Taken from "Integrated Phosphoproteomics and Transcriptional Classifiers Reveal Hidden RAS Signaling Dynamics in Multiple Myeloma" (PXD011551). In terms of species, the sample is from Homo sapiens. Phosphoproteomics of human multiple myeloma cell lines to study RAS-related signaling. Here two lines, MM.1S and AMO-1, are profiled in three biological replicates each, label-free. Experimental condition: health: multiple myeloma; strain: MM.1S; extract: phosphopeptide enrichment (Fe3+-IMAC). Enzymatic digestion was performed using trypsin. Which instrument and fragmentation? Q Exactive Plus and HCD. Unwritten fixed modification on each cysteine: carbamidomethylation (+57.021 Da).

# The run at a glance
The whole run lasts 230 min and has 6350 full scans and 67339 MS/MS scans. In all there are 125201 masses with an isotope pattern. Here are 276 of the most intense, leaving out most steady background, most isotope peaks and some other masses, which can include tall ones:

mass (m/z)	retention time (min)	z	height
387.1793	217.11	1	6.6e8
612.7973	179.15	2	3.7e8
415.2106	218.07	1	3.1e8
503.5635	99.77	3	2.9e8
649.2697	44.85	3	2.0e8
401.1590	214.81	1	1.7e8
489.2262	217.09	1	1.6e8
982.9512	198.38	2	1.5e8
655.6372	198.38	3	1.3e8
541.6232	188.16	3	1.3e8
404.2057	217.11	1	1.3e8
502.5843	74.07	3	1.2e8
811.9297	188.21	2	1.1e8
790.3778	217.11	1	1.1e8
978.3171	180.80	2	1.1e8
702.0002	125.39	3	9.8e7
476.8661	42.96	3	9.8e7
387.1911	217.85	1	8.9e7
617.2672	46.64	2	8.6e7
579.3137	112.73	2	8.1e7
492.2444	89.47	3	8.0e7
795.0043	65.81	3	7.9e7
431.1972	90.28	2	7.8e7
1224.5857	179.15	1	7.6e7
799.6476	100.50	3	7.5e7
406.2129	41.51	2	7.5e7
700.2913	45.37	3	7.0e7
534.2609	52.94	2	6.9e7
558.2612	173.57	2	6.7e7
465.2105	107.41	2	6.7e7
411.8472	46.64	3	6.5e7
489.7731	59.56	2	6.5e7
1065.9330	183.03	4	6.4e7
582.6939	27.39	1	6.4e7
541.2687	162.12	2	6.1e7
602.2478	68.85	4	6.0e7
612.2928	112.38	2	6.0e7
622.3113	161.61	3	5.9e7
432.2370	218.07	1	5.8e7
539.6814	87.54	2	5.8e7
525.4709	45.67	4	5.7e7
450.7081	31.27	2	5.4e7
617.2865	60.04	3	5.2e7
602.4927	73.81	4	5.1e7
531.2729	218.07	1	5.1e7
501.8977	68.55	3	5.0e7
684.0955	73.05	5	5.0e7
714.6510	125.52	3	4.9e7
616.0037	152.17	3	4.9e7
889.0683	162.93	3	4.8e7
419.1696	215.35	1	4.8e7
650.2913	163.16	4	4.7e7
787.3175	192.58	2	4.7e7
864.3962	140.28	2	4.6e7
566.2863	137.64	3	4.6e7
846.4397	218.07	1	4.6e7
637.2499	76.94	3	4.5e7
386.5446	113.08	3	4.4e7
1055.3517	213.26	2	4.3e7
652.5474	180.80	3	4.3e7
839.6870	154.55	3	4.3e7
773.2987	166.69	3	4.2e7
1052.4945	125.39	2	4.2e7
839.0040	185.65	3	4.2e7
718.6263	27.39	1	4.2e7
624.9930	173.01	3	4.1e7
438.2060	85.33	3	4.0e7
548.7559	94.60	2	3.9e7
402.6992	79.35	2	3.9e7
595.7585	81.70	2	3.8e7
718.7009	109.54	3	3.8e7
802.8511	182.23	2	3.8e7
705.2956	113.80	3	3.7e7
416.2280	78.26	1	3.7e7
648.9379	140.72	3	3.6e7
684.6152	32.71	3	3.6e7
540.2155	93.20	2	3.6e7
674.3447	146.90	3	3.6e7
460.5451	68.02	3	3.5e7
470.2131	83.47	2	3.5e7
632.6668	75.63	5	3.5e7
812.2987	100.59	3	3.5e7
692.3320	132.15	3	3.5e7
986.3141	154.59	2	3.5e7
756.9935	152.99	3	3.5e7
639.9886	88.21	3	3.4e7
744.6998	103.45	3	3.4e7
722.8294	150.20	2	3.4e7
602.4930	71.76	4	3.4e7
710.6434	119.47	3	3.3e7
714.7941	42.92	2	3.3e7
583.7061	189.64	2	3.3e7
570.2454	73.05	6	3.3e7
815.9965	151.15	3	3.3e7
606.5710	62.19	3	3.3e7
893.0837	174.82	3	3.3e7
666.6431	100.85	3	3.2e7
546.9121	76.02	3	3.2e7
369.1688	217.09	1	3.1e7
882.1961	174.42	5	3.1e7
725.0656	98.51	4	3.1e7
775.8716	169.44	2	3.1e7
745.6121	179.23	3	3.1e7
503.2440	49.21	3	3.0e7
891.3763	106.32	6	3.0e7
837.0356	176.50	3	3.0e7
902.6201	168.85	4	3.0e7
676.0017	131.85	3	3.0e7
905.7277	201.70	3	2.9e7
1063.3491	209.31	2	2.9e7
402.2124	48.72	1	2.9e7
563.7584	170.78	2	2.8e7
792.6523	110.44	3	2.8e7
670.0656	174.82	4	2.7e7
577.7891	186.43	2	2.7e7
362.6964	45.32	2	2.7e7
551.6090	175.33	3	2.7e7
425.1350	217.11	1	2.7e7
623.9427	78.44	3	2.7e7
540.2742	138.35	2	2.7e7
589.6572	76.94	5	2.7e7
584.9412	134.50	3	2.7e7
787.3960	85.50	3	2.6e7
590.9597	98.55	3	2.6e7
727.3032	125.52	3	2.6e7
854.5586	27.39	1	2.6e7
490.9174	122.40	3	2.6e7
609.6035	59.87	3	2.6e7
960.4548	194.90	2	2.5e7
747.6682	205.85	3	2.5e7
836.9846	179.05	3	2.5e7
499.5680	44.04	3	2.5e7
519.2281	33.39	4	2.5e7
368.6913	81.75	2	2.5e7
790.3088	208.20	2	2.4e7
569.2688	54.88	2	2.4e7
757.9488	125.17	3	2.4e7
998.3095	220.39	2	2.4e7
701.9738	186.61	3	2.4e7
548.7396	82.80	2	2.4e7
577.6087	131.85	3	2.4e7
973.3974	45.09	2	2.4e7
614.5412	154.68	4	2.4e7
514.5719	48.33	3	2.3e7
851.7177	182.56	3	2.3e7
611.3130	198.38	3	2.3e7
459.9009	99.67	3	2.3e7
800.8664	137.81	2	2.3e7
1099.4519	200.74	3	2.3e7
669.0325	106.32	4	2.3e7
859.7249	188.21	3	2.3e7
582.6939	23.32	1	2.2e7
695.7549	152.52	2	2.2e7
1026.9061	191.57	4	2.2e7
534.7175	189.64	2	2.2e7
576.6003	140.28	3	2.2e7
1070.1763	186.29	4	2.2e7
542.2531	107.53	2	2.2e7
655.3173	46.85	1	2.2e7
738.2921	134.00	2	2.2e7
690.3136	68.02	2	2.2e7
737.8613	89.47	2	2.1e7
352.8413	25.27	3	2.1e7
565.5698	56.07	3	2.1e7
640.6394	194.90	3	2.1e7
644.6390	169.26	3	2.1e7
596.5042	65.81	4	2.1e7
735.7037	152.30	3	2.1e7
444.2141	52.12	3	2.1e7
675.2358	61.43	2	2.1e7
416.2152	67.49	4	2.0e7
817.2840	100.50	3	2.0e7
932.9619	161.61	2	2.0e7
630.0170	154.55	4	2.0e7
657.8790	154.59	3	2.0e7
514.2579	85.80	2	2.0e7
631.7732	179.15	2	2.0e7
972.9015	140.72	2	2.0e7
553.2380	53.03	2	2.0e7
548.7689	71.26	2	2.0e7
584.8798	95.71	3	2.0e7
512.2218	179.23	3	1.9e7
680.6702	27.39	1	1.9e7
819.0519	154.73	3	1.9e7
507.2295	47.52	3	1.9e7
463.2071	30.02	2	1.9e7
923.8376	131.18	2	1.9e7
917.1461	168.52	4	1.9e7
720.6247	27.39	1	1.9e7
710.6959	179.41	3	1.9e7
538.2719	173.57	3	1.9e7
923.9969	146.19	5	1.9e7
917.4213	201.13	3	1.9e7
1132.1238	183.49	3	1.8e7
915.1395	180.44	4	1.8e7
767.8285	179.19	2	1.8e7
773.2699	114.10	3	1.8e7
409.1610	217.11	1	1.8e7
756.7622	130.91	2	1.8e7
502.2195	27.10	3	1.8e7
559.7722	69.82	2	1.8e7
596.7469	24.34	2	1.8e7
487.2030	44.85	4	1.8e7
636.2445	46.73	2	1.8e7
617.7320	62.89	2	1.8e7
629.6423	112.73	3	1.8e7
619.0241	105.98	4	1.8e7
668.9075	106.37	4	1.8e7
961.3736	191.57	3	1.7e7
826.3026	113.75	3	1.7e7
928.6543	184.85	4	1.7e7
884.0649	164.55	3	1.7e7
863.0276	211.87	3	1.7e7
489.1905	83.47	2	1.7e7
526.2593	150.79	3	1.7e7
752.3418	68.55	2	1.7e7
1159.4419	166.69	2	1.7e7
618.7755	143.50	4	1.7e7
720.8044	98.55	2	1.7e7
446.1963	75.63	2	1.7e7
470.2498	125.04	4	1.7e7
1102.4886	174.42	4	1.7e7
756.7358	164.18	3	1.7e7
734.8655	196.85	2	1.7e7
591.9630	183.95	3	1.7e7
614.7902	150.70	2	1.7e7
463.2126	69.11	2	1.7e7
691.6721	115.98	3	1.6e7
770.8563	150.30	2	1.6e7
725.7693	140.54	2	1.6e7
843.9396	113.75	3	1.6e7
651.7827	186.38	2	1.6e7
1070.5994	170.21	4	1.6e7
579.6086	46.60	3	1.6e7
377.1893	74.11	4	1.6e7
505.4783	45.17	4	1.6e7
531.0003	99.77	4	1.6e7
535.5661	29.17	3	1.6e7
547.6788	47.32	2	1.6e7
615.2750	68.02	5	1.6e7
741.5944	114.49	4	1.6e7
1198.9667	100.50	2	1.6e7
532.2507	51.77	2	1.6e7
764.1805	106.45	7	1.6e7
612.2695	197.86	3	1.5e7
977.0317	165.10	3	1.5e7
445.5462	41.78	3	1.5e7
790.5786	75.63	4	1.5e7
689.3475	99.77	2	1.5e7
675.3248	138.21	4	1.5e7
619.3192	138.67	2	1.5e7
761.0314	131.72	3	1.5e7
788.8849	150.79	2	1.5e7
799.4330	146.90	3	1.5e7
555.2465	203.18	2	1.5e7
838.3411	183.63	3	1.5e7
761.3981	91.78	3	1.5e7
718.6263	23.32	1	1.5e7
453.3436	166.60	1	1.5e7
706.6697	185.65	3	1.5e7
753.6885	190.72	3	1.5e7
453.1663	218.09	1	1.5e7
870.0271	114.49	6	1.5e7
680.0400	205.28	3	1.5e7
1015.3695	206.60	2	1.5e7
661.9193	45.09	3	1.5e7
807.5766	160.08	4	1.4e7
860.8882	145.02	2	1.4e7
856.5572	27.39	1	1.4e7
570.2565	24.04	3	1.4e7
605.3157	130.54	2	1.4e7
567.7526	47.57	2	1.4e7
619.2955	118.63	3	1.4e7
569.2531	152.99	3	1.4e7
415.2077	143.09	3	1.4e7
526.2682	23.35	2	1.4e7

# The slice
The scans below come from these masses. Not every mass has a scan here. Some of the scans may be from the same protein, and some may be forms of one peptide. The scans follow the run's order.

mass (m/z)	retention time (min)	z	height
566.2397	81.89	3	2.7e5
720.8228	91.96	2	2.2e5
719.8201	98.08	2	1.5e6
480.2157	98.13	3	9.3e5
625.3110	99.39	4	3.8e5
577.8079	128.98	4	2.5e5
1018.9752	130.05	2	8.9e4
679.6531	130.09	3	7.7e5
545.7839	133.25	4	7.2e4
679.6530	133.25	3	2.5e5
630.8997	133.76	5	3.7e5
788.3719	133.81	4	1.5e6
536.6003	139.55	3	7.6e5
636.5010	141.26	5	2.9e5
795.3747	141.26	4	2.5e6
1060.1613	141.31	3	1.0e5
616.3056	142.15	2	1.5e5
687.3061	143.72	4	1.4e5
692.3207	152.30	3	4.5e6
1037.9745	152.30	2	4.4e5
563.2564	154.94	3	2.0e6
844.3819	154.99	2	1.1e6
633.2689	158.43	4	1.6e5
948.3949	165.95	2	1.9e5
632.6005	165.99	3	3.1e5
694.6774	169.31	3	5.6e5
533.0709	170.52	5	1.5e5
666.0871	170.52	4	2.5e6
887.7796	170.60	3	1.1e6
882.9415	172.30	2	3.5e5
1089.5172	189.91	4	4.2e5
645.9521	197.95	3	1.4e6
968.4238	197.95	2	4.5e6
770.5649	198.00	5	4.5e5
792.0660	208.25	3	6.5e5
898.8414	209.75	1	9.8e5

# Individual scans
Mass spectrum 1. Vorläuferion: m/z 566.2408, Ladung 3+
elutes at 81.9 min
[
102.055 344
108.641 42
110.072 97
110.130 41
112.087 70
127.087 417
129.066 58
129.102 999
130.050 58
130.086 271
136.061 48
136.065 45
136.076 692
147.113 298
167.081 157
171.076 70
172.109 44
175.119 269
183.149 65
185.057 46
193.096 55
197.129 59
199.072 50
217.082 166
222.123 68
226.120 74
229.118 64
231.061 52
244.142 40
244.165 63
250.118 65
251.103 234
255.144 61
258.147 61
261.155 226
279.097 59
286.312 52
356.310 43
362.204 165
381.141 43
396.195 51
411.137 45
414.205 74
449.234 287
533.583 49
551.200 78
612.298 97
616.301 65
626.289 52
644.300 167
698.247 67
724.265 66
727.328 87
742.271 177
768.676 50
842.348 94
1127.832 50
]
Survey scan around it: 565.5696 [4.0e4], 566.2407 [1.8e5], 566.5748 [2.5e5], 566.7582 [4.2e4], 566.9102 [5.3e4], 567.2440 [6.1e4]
Marked peaks:
147.11 y1+ +K
261.16 y2+ +N
362.20 y3+ +T
449.23 y4+ +S
612.30 y5+ +Y
727.33 y6+ +D
842.35 y7+ +D
244.14 b2+ +SR
411.14 b3+ +S[Phospho]
742.27 b6+ +TTE
129.10 y1-H2O+
130.09 y1-NH3+
414.21 b4-H3PO4+
644.30 b6-H3PO4+
724.27 b6-H2O+
533.58 precursor-H3PO4+++
102.06 Imm-E
112.09 Imm-R-NH3
136.08 Imm-Y
Call: SRS[Phospho]TTELDDYSTNK
Posterior probability: 60%
Other contenders: SRST[Phospho]TELDDYSTNK - 15%; S[Phospho]RSTTELDDYSTNK - 15%
From: LIM domain only protein 7 (LMO7, Q8WWI1)

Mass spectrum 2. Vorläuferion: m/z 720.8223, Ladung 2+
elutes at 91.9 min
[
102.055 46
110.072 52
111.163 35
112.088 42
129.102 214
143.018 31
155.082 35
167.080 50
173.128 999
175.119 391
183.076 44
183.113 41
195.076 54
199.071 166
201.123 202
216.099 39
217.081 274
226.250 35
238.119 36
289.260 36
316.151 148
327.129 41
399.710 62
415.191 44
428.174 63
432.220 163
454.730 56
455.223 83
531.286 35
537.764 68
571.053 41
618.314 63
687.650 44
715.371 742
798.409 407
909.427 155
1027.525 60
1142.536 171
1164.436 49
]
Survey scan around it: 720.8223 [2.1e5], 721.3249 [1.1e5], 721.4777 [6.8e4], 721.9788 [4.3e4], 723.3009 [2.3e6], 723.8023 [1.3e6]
Marked peaks:
175.12 y1+ +R
432.22 y3+ +QE
531.29 y4+ +V
618.31 y5+ +S
715.37 y6+ +P
201.12 b2+ +SI
316.15 b3+ +D
415.19 y3-NH3+
798.41 y7-H3PO4+
399.71 y7-H3PO4++
1027.53 y9-H3PO4+
1142.54 y10-H3PO4+
183.11 b2-H2O+
173.13 a2+
199.07 int(DT-H2O)
217.08 int(DT)
102.06 Imm-E
112.09 Imm-R-NH3
Call: SIDTQT[Phospho]PSVQER
Posterior probability: 99%
From: Glucocorticoid-induced transcript 1 protein (GLCCI1, Q86VQ1)

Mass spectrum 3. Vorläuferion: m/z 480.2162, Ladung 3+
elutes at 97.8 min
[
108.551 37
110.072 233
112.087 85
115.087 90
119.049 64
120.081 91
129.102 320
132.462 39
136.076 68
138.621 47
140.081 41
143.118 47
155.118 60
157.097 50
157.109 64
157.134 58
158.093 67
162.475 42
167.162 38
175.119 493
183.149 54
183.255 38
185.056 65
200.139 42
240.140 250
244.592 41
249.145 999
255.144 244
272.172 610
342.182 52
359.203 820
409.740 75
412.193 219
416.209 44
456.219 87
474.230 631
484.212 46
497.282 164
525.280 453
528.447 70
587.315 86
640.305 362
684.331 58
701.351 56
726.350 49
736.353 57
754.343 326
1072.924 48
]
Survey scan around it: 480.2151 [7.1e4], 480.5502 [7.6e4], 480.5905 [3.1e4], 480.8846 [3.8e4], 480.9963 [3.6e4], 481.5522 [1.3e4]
Marked peaks:
175.12 y1+ +R
272.17 y2+ +P
359.20 y3+ +S
474.23 y4+ +D
587.32 y5+ +L
701.35 y6+ +N
157.11 y1-H2O+
158.09 y1-NH3+
255.14 y2-NH3+
456.22 y4-H2O+
684.33 y6-NH3+
412.19 b4-H3PO4+
525.28 b5-H3PO4+
640.31 b6-H3PO4+
754.34 b7-H3PO4+
112.09 Imm-R-NH3
Call: RGES[Phospho]LDNLDSPR
Posterior probability: 99%
From: LIM domain only protein 7 (LMO7, Q8WWI1)

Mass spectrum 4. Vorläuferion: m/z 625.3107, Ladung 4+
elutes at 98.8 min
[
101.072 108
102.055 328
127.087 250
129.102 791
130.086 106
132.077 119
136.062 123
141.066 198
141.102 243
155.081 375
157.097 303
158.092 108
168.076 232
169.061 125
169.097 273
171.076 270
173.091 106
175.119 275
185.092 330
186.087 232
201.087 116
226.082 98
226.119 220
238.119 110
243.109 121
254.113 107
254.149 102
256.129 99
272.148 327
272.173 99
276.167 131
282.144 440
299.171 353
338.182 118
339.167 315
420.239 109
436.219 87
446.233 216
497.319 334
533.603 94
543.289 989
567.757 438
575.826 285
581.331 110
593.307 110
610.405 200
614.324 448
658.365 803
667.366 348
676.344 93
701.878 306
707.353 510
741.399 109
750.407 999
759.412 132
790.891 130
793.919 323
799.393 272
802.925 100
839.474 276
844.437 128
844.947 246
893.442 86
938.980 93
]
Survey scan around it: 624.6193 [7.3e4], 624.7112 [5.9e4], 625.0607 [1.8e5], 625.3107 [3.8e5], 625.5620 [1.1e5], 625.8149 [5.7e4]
Marked peaks:
175.12 y1+ +R
446.23 y4+ +PSS
543.29 y5+ +P
272.15 y5++
614.32 y6+ +A
839.47 y8+ +PK
420.24 y8++
707.35 y13++
799.39 y15++ +PS
893.44 y17++ +TS
186.09 b2+ +QG
299.17 b3+ +L
581.33 y11-H3PO4++
658.37 y13-H3PO4++
701.88 y14-H3PO4++
750.41 y15-H3PO4++
793.92 y16-H3PO4++
168.08 b2-H2O+
169.06 b2-NH3+
282.14 b3-NH3+
338.18 b4-H2O+
339.17 b4-NH3+
436.22 b5-NH3+
593.31 b7-H2O+
101.07 a1+
158.09 a2+
127.09 int(GP-CO)
141.10 int(PA-CO)
155.08 int(GP)
157.10 int(SP-CO)
169.10 int(PA)
185.09 int(SP)
226.12 int(GPA)
238.12 int(PAS-H2O)
256.13 int(PAS)
Call: QGLGPASTTSPSPGPRS[Phospho]PKAPPSSR selected as M+1
Posterior probability: 98%
From: Rho GTPase-activating protein 4 (ARHGAP4, P98171)

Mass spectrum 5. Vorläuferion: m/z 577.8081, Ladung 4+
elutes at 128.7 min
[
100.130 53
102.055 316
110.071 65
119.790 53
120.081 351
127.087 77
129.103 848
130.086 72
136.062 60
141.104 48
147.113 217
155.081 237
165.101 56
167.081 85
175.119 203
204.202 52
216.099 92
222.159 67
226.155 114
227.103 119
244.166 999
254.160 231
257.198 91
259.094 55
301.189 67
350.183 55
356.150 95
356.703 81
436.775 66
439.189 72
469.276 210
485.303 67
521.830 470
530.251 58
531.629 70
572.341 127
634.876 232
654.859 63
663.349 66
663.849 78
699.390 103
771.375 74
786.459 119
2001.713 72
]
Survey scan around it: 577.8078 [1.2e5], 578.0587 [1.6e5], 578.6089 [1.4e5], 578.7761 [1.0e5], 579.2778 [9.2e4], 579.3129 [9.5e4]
Marked peaks:
147.11 y1+ +K
244.17 y2+ +P
485.30 y5+ +AGL
572.34 y6+ +S
257.20 b2+ +KK
129.10 b2++
436.78 b8++
521.83 b10++ +LG
634.88 b12++ +PE
699.39 b13++ +E
130.09 y1-NH3+
226.16 y2-H2O+
356.70 y8-H3PO4++
127.09 int(GP-CO)
155.08 int(GP)
216.10 int(SAG)
227.10 int(PE)
254.16 int(PR)
259.09 int(EE)
102.06 Imm-E
Call: KKPRPPPALGPEETS[Phospho]ASAGLPK
Posterior probability: 75%
Other contenders: KKPRPPPALGPEET[Phospho]SASAGLPK - 10%
From: Protein SET (SET, Q01105)

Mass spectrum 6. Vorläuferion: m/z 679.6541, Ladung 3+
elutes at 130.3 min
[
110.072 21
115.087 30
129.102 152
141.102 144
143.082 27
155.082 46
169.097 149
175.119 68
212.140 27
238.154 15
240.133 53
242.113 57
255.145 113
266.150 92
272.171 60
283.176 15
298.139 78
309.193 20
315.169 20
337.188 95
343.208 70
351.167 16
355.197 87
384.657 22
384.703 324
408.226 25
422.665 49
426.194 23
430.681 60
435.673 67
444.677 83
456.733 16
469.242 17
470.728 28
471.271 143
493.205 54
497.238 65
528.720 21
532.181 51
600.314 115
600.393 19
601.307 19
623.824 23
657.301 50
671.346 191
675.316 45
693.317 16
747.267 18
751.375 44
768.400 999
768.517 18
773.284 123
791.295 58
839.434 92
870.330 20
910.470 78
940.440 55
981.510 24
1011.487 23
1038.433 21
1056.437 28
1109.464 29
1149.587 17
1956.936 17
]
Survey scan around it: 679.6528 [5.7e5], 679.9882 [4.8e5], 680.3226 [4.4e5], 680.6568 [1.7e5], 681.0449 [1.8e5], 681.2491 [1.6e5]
Marked peaks:
175.12 y1+ +R
272.17 y2+ +P
343.21 y3+ +A
471.27 y4+ +Q
600.31 y5+ +E
671.35 y6+ +A
768.40 y7+ +P
384.70 y7++
839.43 y8+ +A
910.47 y9+ +A
981.51 y10+ +A
1149.59 y12+ +PA
623.82 y13++ +P
155.08 b2+ +GP
242.11 b3+ +S
426.19 b5+ +PS
791.30 b8+ +S[Phospho]PT
1056.44 b11+ +PPA
255.15 y2-NH3+
751.38 y7-NH3+
693.32 b8-H3PO4+
773.28 b8-H2O+
870.33 b9-H2O+
1038.43 b11-H2O+
1109.46 b12-H2O+
115.09 int(AA-CO)
141.10 int(PA-CO)
143.08 int(AA)
169.10 int(PA)
240.13 int(PAA)
266.15 int(PPA)
298.14 int(PAE)
337.19 int(PPAA)
408.23 int(PPAAA)
497.24 int(PAEQA)
Call: GPSPSS[Phospho]PTPPAAAAPAEQAPR
Posterior probability: 90%
Other contenders: GPSPSSPT[Phospho]PPAAAAPAEQAPR - 5%
From: Glucocorticoid-induced transcript 1 protein (GLCCI1, Q86VQ1)

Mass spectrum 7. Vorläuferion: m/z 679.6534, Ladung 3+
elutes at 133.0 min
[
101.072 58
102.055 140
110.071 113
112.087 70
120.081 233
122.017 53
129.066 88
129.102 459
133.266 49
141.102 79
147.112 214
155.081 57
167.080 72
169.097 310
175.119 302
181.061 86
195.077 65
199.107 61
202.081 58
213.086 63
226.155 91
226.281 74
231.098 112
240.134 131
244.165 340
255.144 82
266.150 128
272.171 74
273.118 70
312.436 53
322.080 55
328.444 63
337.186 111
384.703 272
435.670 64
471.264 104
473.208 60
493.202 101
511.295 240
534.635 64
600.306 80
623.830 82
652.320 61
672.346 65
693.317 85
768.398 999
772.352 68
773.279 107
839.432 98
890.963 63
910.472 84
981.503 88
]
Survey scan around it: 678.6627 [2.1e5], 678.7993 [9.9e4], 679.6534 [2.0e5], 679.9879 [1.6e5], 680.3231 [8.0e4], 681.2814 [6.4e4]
Same precursor as scan 6, but 3 min later. A modification may sit on another residue here, which would move the fragments between the two sites. Shared peaks include scan 6's y4+, y5+, y7+, y7++, y8+, y9+, y10+ and y13++.
Marked peaks:
175.12 y1+ +R
272.17 y2+ +P
471.26 y4+ +QA
600.31 y5+ +E
768.40 y7+ +PA
384.70 y7++
839.43 y8+ +A
910.47 y9+ +A
981.50 y10+ +A
623.83 y13++ +PPA
155.08 b2+ +GP
322.08 b3+ +S[Phospho]
255.14 y2-NH3+
693.32 b8-H3PO4+
773.28 b8-H2O+
240.13 int(PAA)
266.15 int(PPA)
337.19 int(PPAA)
101.07 Imm-Q
102.06 Imm-E
112.09 Imm-R-NH3
Call: GPS[Phospho]PSSPTPPAAAAPAEQAPR
Posterior probability: 55%
Other contenders: GPSPSS[Phospho]PTPPAAAAPAEQAPR - 25%; GPSPSSPT[Phospho]PPAAAAPAEQAPR - 10%; GPSPS[Phospho]SPTPPAAAAPAEQAPR - 5%
From: Glucocorticoid-induced transcript 1 protein (GLCCI1, Q86VQ1)

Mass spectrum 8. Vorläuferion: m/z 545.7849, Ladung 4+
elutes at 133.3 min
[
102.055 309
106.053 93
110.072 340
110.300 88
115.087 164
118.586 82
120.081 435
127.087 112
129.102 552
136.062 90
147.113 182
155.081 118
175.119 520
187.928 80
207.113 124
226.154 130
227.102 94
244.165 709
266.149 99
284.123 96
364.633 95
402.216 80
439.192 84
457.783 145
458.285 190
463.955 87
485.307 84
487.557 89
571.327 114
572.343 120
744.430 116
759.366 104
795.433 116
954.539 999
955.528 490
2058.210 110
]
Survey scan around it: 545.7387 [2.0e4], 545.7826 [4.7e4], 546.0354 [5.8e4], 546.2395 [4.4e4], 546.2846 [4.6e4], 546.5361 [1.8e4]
Marked peaks:
147.11 y1+ +K
244.17 y2+ +P
485.31 y5+ +AGL
572.34 y6+ +S
226.15 b2+ +KP
457.78 b9++
129.10 y1-H2O+
102.06 Imm-E
Call: KPRPPPALGPEETS[Phospho]ASAGLPK
Posterior probability: 55%
Other contenders: KPRPPPALGPEET[Phospho]SASAGLPK - 30%
From: Protein SET (SET, Q01105)

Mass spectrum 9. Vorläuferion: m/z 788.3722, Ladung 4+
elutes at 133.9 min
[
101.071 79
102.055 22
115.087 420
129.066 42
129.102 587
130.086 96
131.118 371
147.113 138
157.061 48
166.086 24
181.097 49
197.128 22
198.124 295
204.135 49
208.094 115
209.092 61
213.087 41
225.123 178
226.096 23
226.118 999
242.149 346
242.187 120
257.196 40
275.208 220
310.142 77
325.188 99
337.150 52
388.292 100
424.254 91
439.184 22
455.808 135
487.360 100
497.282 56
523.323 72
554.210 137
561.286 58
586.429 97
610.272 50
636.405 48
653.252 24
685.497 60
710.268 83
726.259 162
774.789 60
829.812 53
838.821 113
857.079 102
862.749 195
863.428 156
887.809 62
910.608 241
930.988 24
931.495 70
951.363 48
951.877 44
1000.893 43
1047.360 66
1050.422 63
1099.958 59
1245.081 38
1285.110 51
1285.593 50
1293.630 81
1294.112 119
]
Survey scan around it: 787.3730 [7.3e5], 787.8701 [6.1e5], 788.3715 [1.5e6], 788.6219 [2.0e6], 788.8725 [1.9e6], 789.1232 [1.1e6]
Marked peaks:
147.11 y1+ +K
275.21 y2+ +K
388.29 y3+ +L
487.36 y4+ +V
586.43 y5+ +V
685.50 y6+ +V
910.61 y8+ +PQ
455.81 y8++
242.15 b2+ +IQ
129.10 y1-H2O+
130.09 y1-NH3+
257.20 y2-H2O+
930.99 y16-H3PO4++
1293.63 y23-H3PO4++
225.12 b2-NH3+
310.14 int(PPD)
325.19 int(PQV)
424.25 int(PQVV)
439.18 int(PPDE)
523.32 int(PQVVV)
554.21 int(PPDED)
636.41 int(PQVVVL)
101.07 Imm-Q
102.06 Imm-E
Call: IQPQPPDEDGDHS[Phospho]DKEDEQPQVVVLKK
Posterior probability: 90%
From: Uncharacterized protein KIAA1143 (KIAA1143, Q96AT1)

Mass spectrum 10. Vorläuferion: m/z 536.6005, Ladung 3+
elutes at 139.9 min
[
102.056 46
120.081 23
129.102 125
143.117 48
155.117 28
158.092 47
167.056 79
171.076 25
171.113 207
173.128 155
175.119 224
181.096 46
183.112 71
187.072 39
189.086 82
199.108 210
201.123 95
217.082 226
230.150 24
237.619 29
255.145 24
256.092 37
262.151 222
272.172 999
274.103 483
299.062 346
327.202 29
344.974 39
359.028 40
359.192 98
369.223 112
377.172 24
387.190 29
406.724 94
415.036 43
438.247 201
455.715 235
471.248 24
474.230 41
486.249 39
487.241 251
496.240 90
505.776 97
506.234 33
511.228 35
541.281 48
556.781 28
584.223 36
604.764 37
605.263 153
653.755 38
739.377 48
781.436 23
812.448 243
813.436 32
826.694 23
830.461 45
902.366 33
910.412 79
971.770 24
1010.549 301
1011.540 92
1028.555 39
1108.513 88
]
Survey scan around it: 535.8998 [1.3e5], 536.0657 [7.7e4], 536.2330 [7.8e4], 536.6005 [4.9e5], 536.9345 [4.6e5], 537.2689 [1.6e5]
Marked peaks:
175.12 y1+ +R
272.17 y2+ +P
584.22 y4+ +MT[Phospho]
910.41 y7+ +PTK
455.72 y7++
506.23 y8++ +T
1108.51 y9+ +P
201.12 b2+ +IS
387.19 b4+ +EG
158.09 y1-NH3+
255.15 y2-NH3+
486.25 y4-H3PO4+
812.45 y7-H3PO4+
406.72 y7-H3PO4++
1010.55 y9-H3PO4+
505.78 y9-H3PO4++
183.11 b2-H2O+
173.13 a2+
359.19 a4+
143.12 int(GL-CO)
171.11 int(GL)
181.10 int(PT-H2O)
187.07 int(EG)
189.09 int(SE-CO)
199.11 int(PT)
217.08 int(SE)
230.15 int(TK)
256.09 int(SEG-H2O)
274.10 int(SEG)
327.20 int(PTK)
102.06 Imm-E
Call: ISEGLPTPTKMT[Phospho]PR
Posterior probability: 95%
From: Retinoblastoma-associated protein (RB1, P06400)

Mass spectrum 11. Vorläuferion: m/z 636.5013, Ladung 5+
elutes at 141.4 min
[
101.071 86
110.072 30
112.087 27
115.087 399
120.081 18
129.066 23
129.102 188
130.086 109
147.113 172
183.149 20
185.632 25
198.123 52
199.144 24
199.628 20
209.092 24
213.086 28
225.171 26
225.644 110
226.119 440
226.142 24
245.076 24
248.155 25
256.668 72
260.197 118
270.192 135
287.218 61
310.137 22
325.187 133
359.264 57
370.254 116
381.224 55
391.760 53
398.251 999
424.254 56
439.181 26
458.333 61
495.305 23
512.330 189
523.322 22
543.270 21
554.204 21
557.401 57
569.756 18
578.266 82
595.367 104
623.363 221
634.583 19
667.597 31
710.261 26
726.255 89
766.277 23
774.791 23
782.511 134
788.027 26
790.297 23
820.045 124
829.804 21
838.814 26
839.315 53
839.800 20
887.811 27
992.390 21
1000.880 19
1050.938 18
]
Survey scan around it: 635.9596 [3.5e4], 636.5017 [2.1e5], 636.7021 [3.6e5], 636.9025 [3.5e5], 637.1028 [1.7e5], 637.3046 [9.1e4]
Marked peaks:
147.11 y1+ +K
260.20 y2+ +L
359.26 y3+ +V
458.33 y4+ +V
557.40 y5+ +V
782.51 y7+ +PQ
391.76 y7++
270.19 b2+ +RI
398.25 b3+ +Q
199.63 b3++
495.31 b4+ +P
248.16 b4++
623.36 b5+ +Q
129.10 y1-H2O+
130.09 y1-NH3+
381.22 b3-NH3+
370.25 a3+
595.37 a5+
198.12 int(QP-CO)
199.14 int(VV)
213.09 int(PD)
226.12 int(QP)
245.08 int(DE)
310.14 int(PPD)
325.19 int(PQV)
424.25 int(PQVV)
439.18 int(PPDE)
523.32 int(PQVVV)
101.07 Imm-Q
110.07 Imm-H
112.09 Imm-R-NH3
Call: RIQPQPPDEDGDHS[Phospho]DKEDEQPQVVVLK
Posterior probability: 90%
From: Uncharacterized protein KIAA1143 (KIAA1143, Q96AT1)

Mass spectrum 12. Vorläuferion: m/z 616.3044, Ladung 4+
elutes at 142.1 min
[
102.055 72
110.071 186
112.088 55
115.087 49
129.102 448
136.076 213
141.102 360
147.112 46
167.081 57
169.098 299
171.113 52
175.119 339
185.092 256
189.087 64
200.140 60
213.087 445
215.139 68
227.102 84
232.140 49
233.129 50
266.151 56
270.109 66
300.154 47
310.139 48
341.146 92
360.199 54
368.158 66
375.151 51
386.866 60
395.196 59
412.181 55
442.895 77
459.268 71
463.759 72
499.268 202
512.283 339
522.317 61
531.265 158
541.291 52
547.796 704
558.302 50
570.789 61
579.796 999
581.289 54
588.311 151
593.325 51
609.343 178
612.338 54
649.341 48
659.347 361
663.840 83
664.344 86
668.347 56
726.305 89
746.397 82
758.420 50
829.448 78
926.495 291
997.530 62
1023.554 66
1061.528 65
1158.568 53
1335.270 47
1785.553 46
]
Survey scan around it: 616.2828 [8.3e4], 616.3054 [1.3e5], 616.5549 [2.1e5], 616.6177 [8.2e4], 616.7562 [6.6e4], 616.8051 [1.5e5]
Marked peaks:
175.12 y1+ +R
522.32 y4+ +PLH
609.34 y5+ +S
746.40 y6+ +H
1061.53 y9+ +PM[Oxidation]A
531.27 y9++
1158.57 y10+ +P
579.80 y10++
386.87 y10+++
663.84 y12++ +PA
442.90 y12+++
200.14 b2+ +AK
997.53 y9-CH4SO+
499.27 y9-CH4SO++
547.80 y10-CH4SO++
570.79 y10-H2O++
612.34 b6-H2O+
266.15 int(PAP)
310.14 int(PDP)
102.06 Imm-E
110.07 Imm-H
112.09 Imm-R-NH3
664.34 y12++ M+1
Call: AKSELTLT[Phospho]PDPAPPM[Oxidation]AHSPLHR
Posterior probability: 50%
Other contenders: AKS[Phospho]ELTLTPDPAPPM[Oxidation]AHSPLHR - 20%; AKSELT[Phospho]LTPDPAPPM[Oxidation]AHSPLHR - 20%
From: Sphingosine kinase 2 (SPHK2, Q9NRA0)

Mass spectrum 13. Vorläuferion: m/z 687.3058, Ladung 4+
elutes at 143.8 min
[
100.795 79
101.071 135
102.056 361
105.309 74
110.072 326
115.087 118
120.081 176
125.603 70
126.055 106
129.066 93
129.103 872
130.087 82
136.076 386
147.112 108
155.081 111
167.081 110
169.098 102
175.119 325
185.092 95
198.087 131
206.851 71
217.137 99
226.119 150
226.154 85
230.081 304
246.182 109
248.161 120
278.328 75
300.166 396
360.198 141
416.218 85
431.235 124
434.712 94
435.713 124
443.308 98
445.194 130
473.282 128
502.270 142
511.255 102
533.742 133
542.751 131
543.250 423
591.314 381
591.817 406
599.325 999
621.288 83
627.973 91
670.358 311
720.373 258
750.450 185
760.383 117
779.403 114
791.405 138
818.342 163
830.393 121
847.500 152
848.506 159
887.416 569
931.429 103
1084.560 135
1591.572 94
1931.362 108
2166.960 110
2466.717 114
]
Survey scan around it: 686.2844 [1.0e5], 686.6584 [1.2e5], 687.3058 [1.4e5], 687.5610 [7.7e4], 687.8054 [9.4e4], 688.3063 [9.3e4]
Marked peaks:
175.12 y1+ +R
360.20 y4+ +GAG
431.24 y5+ +A
502.27 y6+ +A
599.33 y7+ +P
300.17 y7++
670.36 y8+ +A
830.39 y9+ +C
887.42 y10+ +G
818.34 b9+
720.37 b9-H3PO4+
791.41 b10-H3PO4+
Call: S[Phospho]AAGSPPAVAAAGSGN[Deamidated]GAGGGGGVGCAPAAGAGR
Posterior probability: 85%
Other contenders: SAAGS[Phospho]PPAVAAAGSGNGAGGGGGVGCAPAAGAGR selected as M+1 - 5%
From: Glucocorticoid-induced transcript 1 protein (GLCCI1, Q86VQ1)

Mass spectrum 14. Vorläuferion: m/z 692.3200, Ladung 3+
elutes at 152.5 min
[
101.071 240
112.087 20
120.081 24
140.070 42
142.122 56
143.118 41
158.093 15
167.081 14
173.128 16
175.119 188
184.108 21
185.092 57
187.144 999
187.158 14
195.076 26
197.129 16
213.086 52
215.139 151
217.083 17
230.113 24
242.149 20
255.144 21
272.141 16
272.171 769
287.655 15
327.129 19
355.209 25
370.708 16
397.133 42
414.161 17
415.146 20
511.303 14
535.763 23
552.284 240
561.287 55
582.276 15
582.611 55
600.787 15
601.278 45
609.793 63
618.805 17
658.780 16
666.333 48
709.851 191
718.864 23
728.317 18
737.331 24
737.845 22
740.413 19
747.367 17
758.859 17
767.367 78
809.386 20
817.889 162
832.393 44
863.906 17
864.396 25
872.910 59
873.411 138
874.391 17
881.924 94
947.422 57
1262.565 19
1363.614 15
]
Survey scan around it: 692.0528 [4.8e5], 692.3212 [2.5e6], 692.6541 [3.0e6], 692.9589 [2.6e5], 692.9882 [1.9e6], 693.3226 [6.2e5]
Marked peaks:
175.12 y1+ +R
272.17 y2+ +P
601.28 y9++
658.78 y10++ +D
215.14 b2+ +TL
158.09 y1-NH3+
255.14 y2-NH3+
355.21 y3-H3PO4+
740.41 y6-H3PO4+
370.71 y6-H3PO4++
552.28 y9-H3PO4++
609.79 y10-H3PO4++
666.33 y11-H3PO4++
709.85 y12-H3PO4++
767.37 y13-H3PO4++
817.89 y14-H3PO4++
881.92 y15-H3PO4++
197.13 b2-H2O+
187.14 a2+
217.08 int(TD)
230.11 int(QT)
242.15 int(LQ)
101.07 Imm-Q
112.09 Imm-R-NH3
120.08 Imm-F
Call: TLQTDSIDSFETQRT[Phospho]PR
Posterior probability: 95%
From: Retinoblastoma-associated protein (RB1, P06400)

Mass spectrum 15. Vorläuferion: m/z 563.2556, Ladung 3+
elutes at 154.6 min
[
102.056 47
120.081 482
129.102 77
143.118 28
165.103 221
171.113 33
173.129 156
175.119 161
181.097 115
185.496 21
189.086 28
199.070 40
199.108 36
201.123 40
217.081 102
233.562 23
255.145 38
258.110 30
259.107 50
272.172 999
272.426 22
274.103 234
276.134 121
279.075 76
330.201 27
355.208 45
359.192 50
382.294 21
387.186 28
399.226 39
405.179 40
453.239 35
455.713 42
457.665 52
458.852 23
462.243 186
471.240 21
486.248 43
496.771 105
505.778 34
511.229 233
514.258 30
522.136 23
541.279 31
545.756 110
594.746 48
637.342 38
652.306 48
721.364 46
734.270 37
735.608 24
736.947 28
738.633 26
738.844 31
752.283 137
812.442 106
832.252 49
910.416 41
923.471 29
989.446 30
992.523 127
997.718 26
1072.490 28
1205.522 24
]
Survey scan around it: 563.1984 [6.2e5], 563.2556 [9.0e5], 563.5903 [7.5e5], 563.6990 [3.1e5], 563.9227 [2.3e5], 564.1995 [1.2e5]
Relative to scan 10, this peptide measures about 79.97 Da heavier. The peaks in common include that scan's b2+, b4+, y1+, y2+, y7+ and y7++.
Marked peaks:
175.12 y1+ +R
272.17 y2+ +P
910.42 y7+
455.71 y7++
594.75 y9++ +PT[Phospho]
201.12 b2+ +IS
387.19 b4+ +EG
255.15 y2-NH3+
355.21 y3-H3PO4+
486.25 y4-H3PO4+
812.44 y7-H3PO4+
545.76 y9-H3PO4++
738.84 y13-H3PO4++
173.13 a2+
359.19 a4+
274.10 int(SEG)
102.06 Imm-E
Call: ISEGLPT[Phospho]PTKMT[Phospho]PR
Posterior probability: 98%
From: Retinoblastoma-associated protein (RB1, P06400)

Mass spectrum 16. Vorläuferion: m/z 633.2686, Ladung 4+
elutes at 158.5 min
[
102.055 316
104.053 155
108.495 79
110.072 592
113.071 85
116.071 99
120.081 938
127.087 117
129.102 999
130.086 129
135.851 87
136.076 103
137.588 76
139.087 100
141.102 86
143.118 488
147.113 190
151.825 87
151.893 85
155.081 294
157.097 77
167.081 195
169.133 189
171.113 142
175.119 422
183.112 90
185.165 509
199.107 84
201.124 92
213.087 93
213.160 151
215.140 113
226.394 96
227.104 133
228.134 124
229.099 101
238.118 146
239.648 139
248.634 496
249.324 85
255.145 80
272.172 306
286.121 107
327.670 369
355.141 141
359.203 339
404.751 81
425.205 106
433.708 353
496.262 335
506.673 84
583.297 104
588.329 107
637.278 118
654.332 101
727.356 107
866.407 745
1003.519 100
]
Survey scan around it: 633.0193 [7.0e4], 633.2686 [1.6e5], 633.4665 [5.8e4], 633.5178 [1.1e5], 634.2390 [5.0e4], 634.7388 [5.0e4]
Marked peaks:
175.12 y1+ +R
272.17 y2+ +P
359.20 y3+ +S
496.26 y4+ +H
248.63 y4++
583.30 y5+ +S
654.33 y6+ +A
327.67 y6++
866.41 y8+ +PD
433.71 y8++
229.10 b2+ +MP
286.12 b3+ +G
255.15 y2-NH3+
104.05 Imm-M
110.07 Imm-H
Call: MPGMS[Phospho]PANPSLHS[Phospho]PVPDASHSPR selected as M+1
Posterior probability: 60%
Other contenders: MPGMSPANPS[Phospho]LHS[Phospho]PVPDASHSPR selected as M+1 - 20%; MPGMS[Phospho]PANPS[Phospho]LHSPVPDASHSPR selected as M+1 - 10%
From: Mediator of RNA polymerase II transcription subunit 14 (MED14, O60244)

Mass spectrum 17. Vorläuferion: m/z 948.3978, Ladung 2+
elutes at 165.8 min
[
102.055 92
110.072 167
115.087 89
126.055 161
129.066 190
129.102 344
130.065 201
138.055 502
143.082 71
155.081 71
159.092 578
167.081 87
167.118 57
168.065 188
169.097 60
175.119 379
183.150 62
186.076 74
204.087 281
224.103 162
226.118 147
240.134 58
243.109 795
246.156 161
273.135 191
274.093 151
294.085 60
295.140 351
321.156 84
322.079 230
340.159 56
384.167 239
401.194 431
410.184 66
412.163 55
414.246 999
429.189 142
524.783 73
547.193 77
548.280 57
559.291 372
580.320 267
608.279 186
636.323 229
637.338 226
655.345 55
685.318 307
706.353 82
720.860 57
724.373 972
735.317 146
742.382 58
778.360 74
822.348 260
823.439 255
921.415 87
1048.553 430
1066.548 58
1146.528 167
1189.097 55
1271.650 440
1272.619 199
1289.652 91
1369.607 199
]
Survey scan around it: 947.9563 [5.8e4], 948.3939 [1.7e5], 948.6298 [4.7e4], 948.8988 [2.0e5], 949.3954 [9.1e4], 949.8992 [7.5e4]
Marked peaks:
175.12 y1+ +R
246.16 y2+ +A
414.25 y4+ +PA
735.32 y7+ +GPS[Phospho]
822.35 y8+ +S
921.42 y9+ +V
1146.53 y11+ +PQ
129.07 b2+ +AG
243.11 b3+ +N
429.19 b4+ +W
580.32 y6-H3PO4+
637.34 y7-H3PO4+
724.37 y8-H3PO4+
823.44 y9-H3PO4+
1048.55 y11-H3PO4+
524.78 y11-H3PO4++
608.28 y12-H3PO4++
685.32 y14-H3PO4++
778.36 y15-H3PO4++
412.16 b4-NH3+
401.19 a4+
115.09 int(AA-CO)
143.08 int(AA)
155.08 int(PG)
169.10 int(PA)
226.12 int(PQ)
240.13 int(PAA)
322.08 int(PGS[Phospho])
547.19 int(PGS[Phospho]PQ)
159.09 Imm-W
Call: AGNWPGS[Phospho]PQVSGPS[Phospho]PAAR
Posterior probability: 99%
From: Mediator of RNA polymerase II transcription subunit 14 (MED14, O60244)

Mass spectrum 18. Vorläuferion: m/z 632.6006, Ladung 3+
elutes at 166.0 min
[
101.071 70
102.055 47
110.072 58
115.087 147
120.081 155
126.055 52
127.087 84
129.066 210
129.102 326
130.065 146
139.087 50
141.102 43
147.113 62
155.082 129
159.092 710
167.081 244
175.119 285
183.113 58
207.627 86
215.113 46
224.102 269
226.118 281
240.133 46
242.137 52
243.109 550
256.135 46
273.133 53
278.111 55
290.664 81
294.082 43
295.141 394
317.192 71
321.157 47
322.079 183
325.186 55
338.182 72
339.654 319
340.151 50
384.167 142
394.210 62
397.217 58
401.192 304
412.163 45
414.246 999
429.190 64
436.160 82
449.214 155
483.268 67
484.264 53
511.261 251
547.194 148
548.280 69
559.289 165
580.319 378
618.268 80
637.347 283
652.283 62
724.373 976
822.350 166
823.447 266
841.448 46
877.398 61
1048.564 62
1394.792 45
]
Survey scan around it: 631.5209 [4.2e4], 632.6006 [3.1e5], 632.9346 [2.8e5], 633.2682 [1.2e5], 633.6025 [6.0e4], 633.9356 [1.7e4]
The same neutral mass as scan 17, in a different charge state and at about the same time. Recurring here: that scan's b2+, b3+, b4+, y1+, y4+ and y8+.
Marked peaks:
175.12 y1+ +R
317.19 y3+ +AA
414.25 y4+ +P
207.63 y4++
339.65 y6++ +PS[Phospho]
822.35 y8+ +SG
129.07 b2+ +AG
243.11 b3+ +N
429.19 b4+ +W
397.22 y4-NH3+
483.27 y5-H3PO4+
242.14 y5-H3PO4++
580.32 y6-H3PO4+
290.66 y6-H3PO4++
637.35 y7-H3PO4+
724.37 y8-H3PO4+
823.45 y9-H3PO4+
412.16 b4-NH3+
652.28 b7-H3PO4+
877.40 b9-H3PO4+
101.07 a2+
215.11 a3+
401.19 a4+
127.09 int(PG-CO)
155.08 int(PG)
226.12 int(PQ)
240.13 int(PAA)
322.08 int(PGS[Phospho])
325.19 int(PQV)
547.19 int(PGS[Phospho]PQ)
159.09 Imm-W
Call: AGNWPGS[Phospho]PQVSGPS[Phospho]PAAR
Posterior probability: 99%
From: Mediator of RNA polymerase II transcription subunit 14 (MED14, O60244)

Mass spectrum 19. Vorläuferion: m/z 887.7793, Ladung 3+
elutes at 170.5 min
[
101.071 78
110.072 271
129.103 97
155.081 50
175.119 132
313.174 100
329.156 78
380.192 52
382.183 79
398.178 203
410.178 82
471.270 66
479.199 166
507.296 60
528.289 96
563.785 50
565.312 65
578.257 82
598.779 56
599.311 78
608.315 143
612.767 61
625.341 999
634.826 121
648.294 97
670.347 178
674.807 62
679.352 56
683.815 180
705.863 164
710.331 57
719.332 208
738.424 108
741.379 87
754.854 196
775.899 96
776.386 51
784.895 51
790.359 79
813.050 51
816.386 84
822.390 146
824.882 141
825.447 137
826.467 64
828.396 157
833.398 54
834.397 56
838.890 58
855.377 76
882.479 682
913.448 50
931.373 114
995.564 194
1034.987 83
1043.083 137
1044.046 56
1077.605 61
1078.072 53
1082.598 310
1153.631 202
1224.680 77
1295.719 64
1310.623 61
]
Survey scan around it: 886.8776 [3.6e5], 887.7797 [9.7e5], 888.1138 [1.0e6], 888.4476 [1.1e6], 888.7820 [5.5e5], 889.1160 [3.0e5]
Marked peaks:
175.12 y1+ +R
471.27 y5+
528.29 y6+ +G
625.34 y7+ +P
313.17 y7++
738.42 y8+ +L
882.48 y10+ +GS
995.56 y11+ +L
1082.60 y12+ +S
1153.63 y13+ +A
1224.68 y14+ +A
1295.72 y15+ +A
1043.08 y23++
410.18 b4+
931.37 b8+
648.29 b12++
683.82 b13++ +A
719.33 b14++ +A
754.85 b15++ +A
608.32 y7-NH3+
479.20 b5-H3PO4+
833.40 b8-H3PO4+
563.79 b11-H3PO4++
599.31 b12-H3PO4++
634.83 b13-H3PO4++
674.81 b13-H2O++
670.35 b14-H3PO4++
710.33 b14-H2O++
705.86 b15-H3PO4++
741.38 b16-H3PO4++
784.90 b17-H3PO4++
824.88 b17-H2O++
382.18 a4+
155.08 int(PG)
380.19 int(PGPGA)
507.30 int(PPVAAA)
101.07 Imm-Q
110.07 Imm-H
834.40 b8-H3PO4+ M+1
Call: GSQHS[Phospho]PTRPPVAAAAASLGSLPGPGAAR
Posterior probability: 99%
From: Glucocorticoid-induced transcript 1 protein (GLCCI1, Q86VQ1)

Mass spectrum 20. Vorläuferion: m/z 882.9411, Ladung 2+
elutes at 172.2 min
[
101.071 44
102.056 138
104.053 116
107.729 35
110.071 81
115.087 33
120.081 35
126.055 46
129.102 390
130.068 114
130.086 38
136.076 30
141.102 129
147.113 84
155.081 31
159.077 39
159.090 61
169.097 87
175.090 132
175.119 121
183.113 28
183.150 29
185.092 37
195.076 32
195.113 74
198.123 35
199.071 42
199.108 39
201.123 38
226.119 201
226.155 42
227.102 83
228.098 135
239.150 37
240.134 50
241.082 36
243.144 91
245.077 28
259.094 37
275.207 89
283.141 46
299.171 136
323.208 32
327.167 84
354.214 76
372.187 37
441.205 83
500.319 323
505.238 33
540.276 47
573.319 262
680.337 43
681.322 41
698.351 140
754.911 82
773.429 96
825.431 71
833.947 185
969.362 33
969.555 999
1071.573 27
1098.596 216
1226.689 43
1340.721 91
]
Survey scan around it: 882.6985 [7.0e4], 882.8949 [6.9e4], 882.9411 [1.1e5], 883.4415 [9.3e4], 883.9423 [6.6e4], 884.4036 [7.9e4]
Marked peaks:
175.12 y1+ +R
573.32 y5+
773.43 y7+ +SL
969.56 y9+ +PV
1098.60 y10+ +E
1226.69 y11+ +K
1340.72 y12+ +N
159.08 b2+ +SA
754.91 y14-H3PO4++
228.10 b3-H3PO4+
327.17 b4-H3PO4+
441.21 b5-H3PO4+
698.35 b7-H3PO4+
833.95 precursor-H3PO4++
155.08 int(PG)
183.11 int(SL-H2O)
199.11 int(EP-CO)
201.12 int(SL)
227.10 int(EP)
243.14 int(NK)
372.19 int(NKE)
102.06 Imm-E
104.05 Imm-M
Call: SAS[Phospho]VNKEPVSLPGIMR
Posterior probability: 90%
Other contenders: S[Phospho]ASVNKEPVSLPGIMR - 10%
From: LIM domain only protein 7 (LMO7, Q8WWI1)

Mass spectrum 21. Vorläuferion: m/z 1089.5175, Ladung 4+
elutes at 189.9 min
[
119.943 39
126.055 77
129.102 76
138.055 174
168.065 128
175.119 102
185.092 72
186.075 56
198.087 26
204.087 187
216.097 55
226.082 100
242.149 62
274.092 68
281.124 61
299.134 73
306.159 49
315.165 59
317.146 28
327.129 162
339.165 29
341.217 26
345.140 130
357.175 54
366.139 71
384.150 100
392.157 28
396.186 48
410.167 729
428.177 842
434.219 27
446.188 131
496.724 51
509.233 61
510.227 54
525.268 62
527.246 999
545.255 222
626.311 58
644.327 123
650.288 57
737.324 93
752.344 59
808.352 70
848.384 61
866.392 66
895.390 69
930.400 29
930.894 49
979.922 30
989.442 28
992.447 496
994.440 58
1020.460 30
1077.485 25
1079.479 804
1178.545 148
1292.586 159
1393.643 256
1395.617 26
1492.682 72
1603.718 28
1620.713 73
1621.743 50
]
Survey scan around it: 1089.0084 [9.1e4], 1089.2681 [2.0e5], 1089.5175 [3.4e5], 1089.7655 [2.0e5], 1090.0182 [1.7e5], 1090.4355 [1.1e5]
Marked peaks: none made
Call: unknown

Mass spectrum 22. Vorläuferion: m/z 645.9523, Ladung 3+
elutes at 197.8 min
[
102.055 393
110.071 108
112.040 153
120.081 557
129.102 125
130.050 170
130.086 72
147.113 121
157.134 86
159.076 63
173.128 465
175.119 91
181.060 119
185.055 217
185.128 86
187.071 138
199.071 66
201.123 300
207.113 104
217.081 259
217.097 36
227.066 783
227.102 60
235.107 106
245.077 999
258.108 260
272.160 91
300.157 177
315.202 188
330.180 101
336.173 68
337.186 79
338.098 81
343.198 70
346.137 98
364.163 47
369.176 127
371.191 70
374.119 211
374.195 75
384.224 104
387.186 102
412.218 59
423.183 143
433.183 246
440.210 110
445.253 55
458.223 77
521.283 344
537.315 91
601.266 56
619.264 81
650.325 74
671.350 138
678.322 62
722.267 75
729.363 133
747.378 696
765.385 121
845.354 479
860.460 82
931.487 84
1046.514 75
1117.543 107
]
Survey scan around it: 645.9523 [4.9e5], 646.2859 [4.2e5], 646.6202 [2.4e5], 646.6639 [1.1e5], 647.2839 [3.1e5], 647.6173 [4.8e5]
Marked peaks:
147.11 y1+ +K
315.20 y3+ +PA
619.26 y5+ +HS[Phospho]
845.35 y7+ +PE
423.18 y7++
130.05 b1+ +[Acetyl]-S
245.08 b2+ +D
374.12 b3+ +E
129.10 y1-H2O+
130.09 y1-NH3+
201.12 y2-NH3+
384.22 y4-H3PO4+
521.28 y5-H3PO4+
650.33 y6-H3PO4+
747.38 y7-H3PO4+
374.20 y7-H3PO4++
860.46 y8-H3PO4+
227.07 b2-H2O+
102.06 a1+
217.08 a2+
157.13 int(LA-CO)
159.08 int(AD-CO)
185.13 int(LA)
187.07 int(AD)
207.11 int(FS-CO)
217.10 int(FS-H2O)
227.10 int(PE)
235.11 int(FS)
258.11 int(ADA)
272.16 int(SLA)
300.16 int(LAD)
364.16 int(PEH)
371.19 int(LADA)
387.19 int(SLAD)
110.07 Imm-H
120.08 Imm-F
Call: [Acetyl]-SDEFSLADALPEHS[Phospho]PAK
Posterior probability: 99%
From: MAPK-interacting and spindle-stabilizing protein-like (MAPK1IP1L, Q8NDC0)

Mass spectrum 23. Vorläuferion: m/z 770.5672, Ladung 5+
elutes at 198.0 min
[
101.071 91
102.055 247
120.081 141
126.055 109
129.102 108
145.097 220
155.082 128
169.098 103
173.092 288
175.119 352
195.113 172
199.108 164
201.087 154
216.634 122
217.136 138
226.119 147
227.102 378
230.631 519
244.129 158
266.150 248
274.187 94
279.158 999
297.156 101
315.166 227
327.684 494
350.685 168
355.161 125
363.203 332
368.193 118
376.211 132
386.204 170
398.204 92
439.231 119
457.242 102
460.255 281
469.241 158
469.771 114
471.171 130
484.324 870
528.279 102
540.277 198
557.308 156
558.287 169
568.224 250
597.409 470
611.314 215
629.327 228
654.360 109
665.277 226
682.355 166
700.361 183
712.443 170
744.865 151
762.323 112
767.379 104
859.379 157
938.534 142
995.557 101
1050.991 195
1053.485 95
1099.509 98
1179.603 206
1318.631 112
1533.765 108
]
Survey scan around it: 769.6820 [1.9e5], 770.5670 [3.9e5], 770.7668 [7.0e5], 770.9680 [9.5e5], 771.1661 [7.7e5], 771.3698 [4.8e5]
Marked peaks:
175.12 y1+ +R
274.19 y2+ +V
484.32 y4+ +PL
597.41 y5+ +L
712.44 y6+ +D
938.53 y8+ +PE
469.77 y8++
995.56 y9+ +G
173.09 b2+ +TA
244.13 b3+ +A
558.29 b7+
629.33 b8+ +A
700.36 b9+ +A
1179.60 y11-H3PO4+
1533.77 y14-H3PO4+
767.38 y14-H3PO4++
1050.99 y19-H3PO4++
1099.51 y20-H3PO4++
155.08 b2-H2O+
226.12 b3-H2O+
398.20 b5-H2O+
469.24 b6-H2O+
540.28 b7-H2O+
611.31 b8-H2O+
682.36 b9-H2O+
145.10 a2+
169.10 int(PA)
195.11 int(PP)
199.11 int(EP-CO)
201.09 int(AE)
227.10 int(EP)
266.15 int(PPA)
315.17 int(AATA)
355.16 int(PEQ)
363.20 int(PPAP)
460.26 int(PPAPP)
471.17 int(PEED)
557.31 int(PPAPPP)
568.22 int(PPEED)
665.28 int(PPPEED)
101.07 Imm-Q
102.06 Imm-E
Call: TAATAAAAAAEPPAPPPPPPPEEDPEQDS[Phospho]GPEDLPLVR
Posterior probability: 90%
From: Retinoblastoma-associated protein (RB1, P06400)

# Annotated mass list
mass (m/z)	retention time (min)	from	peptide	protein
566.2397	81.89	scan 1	SRS[Phospho]TTELDDYSTNK (site uncertain)	LMO7
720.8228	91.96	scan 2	SIDTQT[Phospho]PSVQER	GLCCI1
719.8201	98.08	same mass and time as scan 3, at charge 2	RGES[Phospho]LDNLDSPR	LMO7
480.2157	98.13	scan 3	RGES[Phospho]LDNLDSPR	LMO7
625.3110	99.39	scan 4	QGLGPASTTSPSPGPRS[Phospho]PKAPPSSR selected as M+1	ARHGAP4
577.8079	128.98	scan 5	KKPRPPPALGPEETS[Phospho]ASAGLPK (site uncertain)	SET
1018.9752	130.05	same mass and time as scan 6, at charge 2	GPSPSS[Phospho]PTPPAAAAPAEQAPR (site uncertain)	GLCCI1
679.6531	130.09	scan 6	GPSPSS[Phospho]PTPPAAAAPAEQAPR (site uncertain)	GLCCI1
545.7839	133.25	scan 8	KPRPPPALGPEETS[Phospho]ASAGLPK (site uncertain)	SET
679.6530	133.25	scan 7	GPS[Phospho]PSSPTPPAAAAPAEQAPR (site uncertain)	GLCCI1
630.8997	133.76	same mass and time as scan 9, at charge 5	IQPQPPDEDGDHS[Phospho]DKEDEQPQVVVLKK	KIAA1143
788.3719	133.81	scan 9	IQPQPPDEDGDHS[Phospho]DKEDEQPQVVVLKK	KIAA1143
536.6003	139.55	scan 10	ISEGLPTPTKMT[Phospho]PR	RB1
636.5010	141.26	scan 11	RIQPQPPDEDGDHS[Phospho]DKEDEQPQVVVLK	KIAA1143
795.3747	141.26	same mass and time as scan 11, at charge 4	RIQPQPPDEDGDHS[Phospho]DKEDEQPQVVVLK	KIAA1143
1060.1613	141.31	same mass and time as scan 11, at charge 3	RIQPQPPDEDGDHS[Phospho]DKEDEQPQVVVLK	KIAA1143
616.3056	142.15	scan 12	AKSELTLT[Phospho]PDPAPPM[Oxidation]AHSPLHR (site uncertain)	SPHK2
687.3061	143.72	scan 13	S[Phospho]AAGSPPAVAAAGSGN[Deamidated]GAGGGGGVGCAPAAGAGR (modification uncertain)	GLCCI1
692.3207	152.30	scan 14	TLQTDSIDSFETQRT[Phospho]PR	RB1
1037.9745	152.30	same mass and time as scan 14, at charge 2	TLQTDSIDSFETQRT[Phospho]PR	RB1
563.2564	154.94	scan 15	ISEGLPT[Phospho]PTKMT[Phospho]PR	RB1
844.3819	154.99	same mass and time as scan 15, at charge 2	ISEGLPT[Phospho]PTKMT[Phospho]PR	RB1
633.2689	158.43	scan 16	MPGMS[Phospho]PANPSLHS[Phospho]PVPDASHSPR selected as M+1 (site uncertain)	MED14
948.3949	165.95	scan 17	AGNWPGS[Phospho]PQVSGPS[Phospho]PAAR	MED14
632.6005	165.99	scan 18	AGNWPGS[Phospho]PQVSGPS[Phospho]PAAR	MED14
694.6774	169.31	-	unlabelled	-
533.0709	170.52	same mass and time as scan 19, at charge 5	GSQHS[Phospho]PTRPPVAAAAASLGSLPGPGAAR	GLCCI1
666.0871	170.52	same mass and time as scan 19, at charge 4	GSQHS[Phospho]PTRPPVAAAAASLGSLPGPGAAR	GLCCI1
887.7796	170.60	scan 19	GSQHS[Phospho]PTRPPVAAAAASLGSLPGPGAAR	GLCCI1
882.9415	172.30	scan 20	SAS[Phospho]VNKEPVSLPGIMR (site uncertain)	LMO7
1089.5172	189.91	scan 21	unlabelled	-
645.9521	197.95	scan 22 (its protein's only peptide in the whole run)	[Acetyl]-SDEFSLADALPEHS[Phospho]PAK	MAPK1IP1L (rests on one peptide)
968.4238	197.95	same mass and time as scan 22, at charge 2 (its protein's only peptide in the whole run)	[Acetyl]-SDEFSLADALPEHS[Phospho]PAK	MAPK1IP1L (rests on one peptide)
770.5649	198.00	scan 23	TAATAAAAAAEPPAPPPPPPPEEDPEQDS[Phospho]GPEDLPLVR	RB1
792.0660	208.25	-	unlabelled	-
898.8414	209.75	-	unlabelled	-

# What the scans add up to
- Scans 1, 3 and 20: 3 peptides of LIM domain only protein 7 (LMO7, Q8WWI1). These scans cover residues 1421-1434 and 1491-1518 of its 1683 residues.
- Scans 2, 6, 7, 13 and 19: 4 peptides of Glucocorticoid-induced transcript 1 protein (GLCCI1, Q86VQ1). These scans cover residues 26-59, 75-123 and 345-356 of its 547 residues.
- Scans 5 and 8: 2 peptides of Protein SET (SET, Q01105). These scans cover residues 14-35 of its 290 residues.
- Scans 9 and 11: 2 peptides of Uncharacterized protein KIAA1143 (KIAA1143, Q96AT1). These scans cover residues 37-64 of its 154 residues.
- Scans 10, 14, 15 and 23: 3 peptides of Retinoblastoma-associated protein (RB1, P06400). These scans cover residues 9-46, 342-358 and 815-828 of its 928 residues.
- Scans 16, 17 and 18: 2 peptides of Mediator of RNA polymerase II transcription subunit 14 (MED14, O60244). These scans cover residues 1106-1146 of its 1454 residues.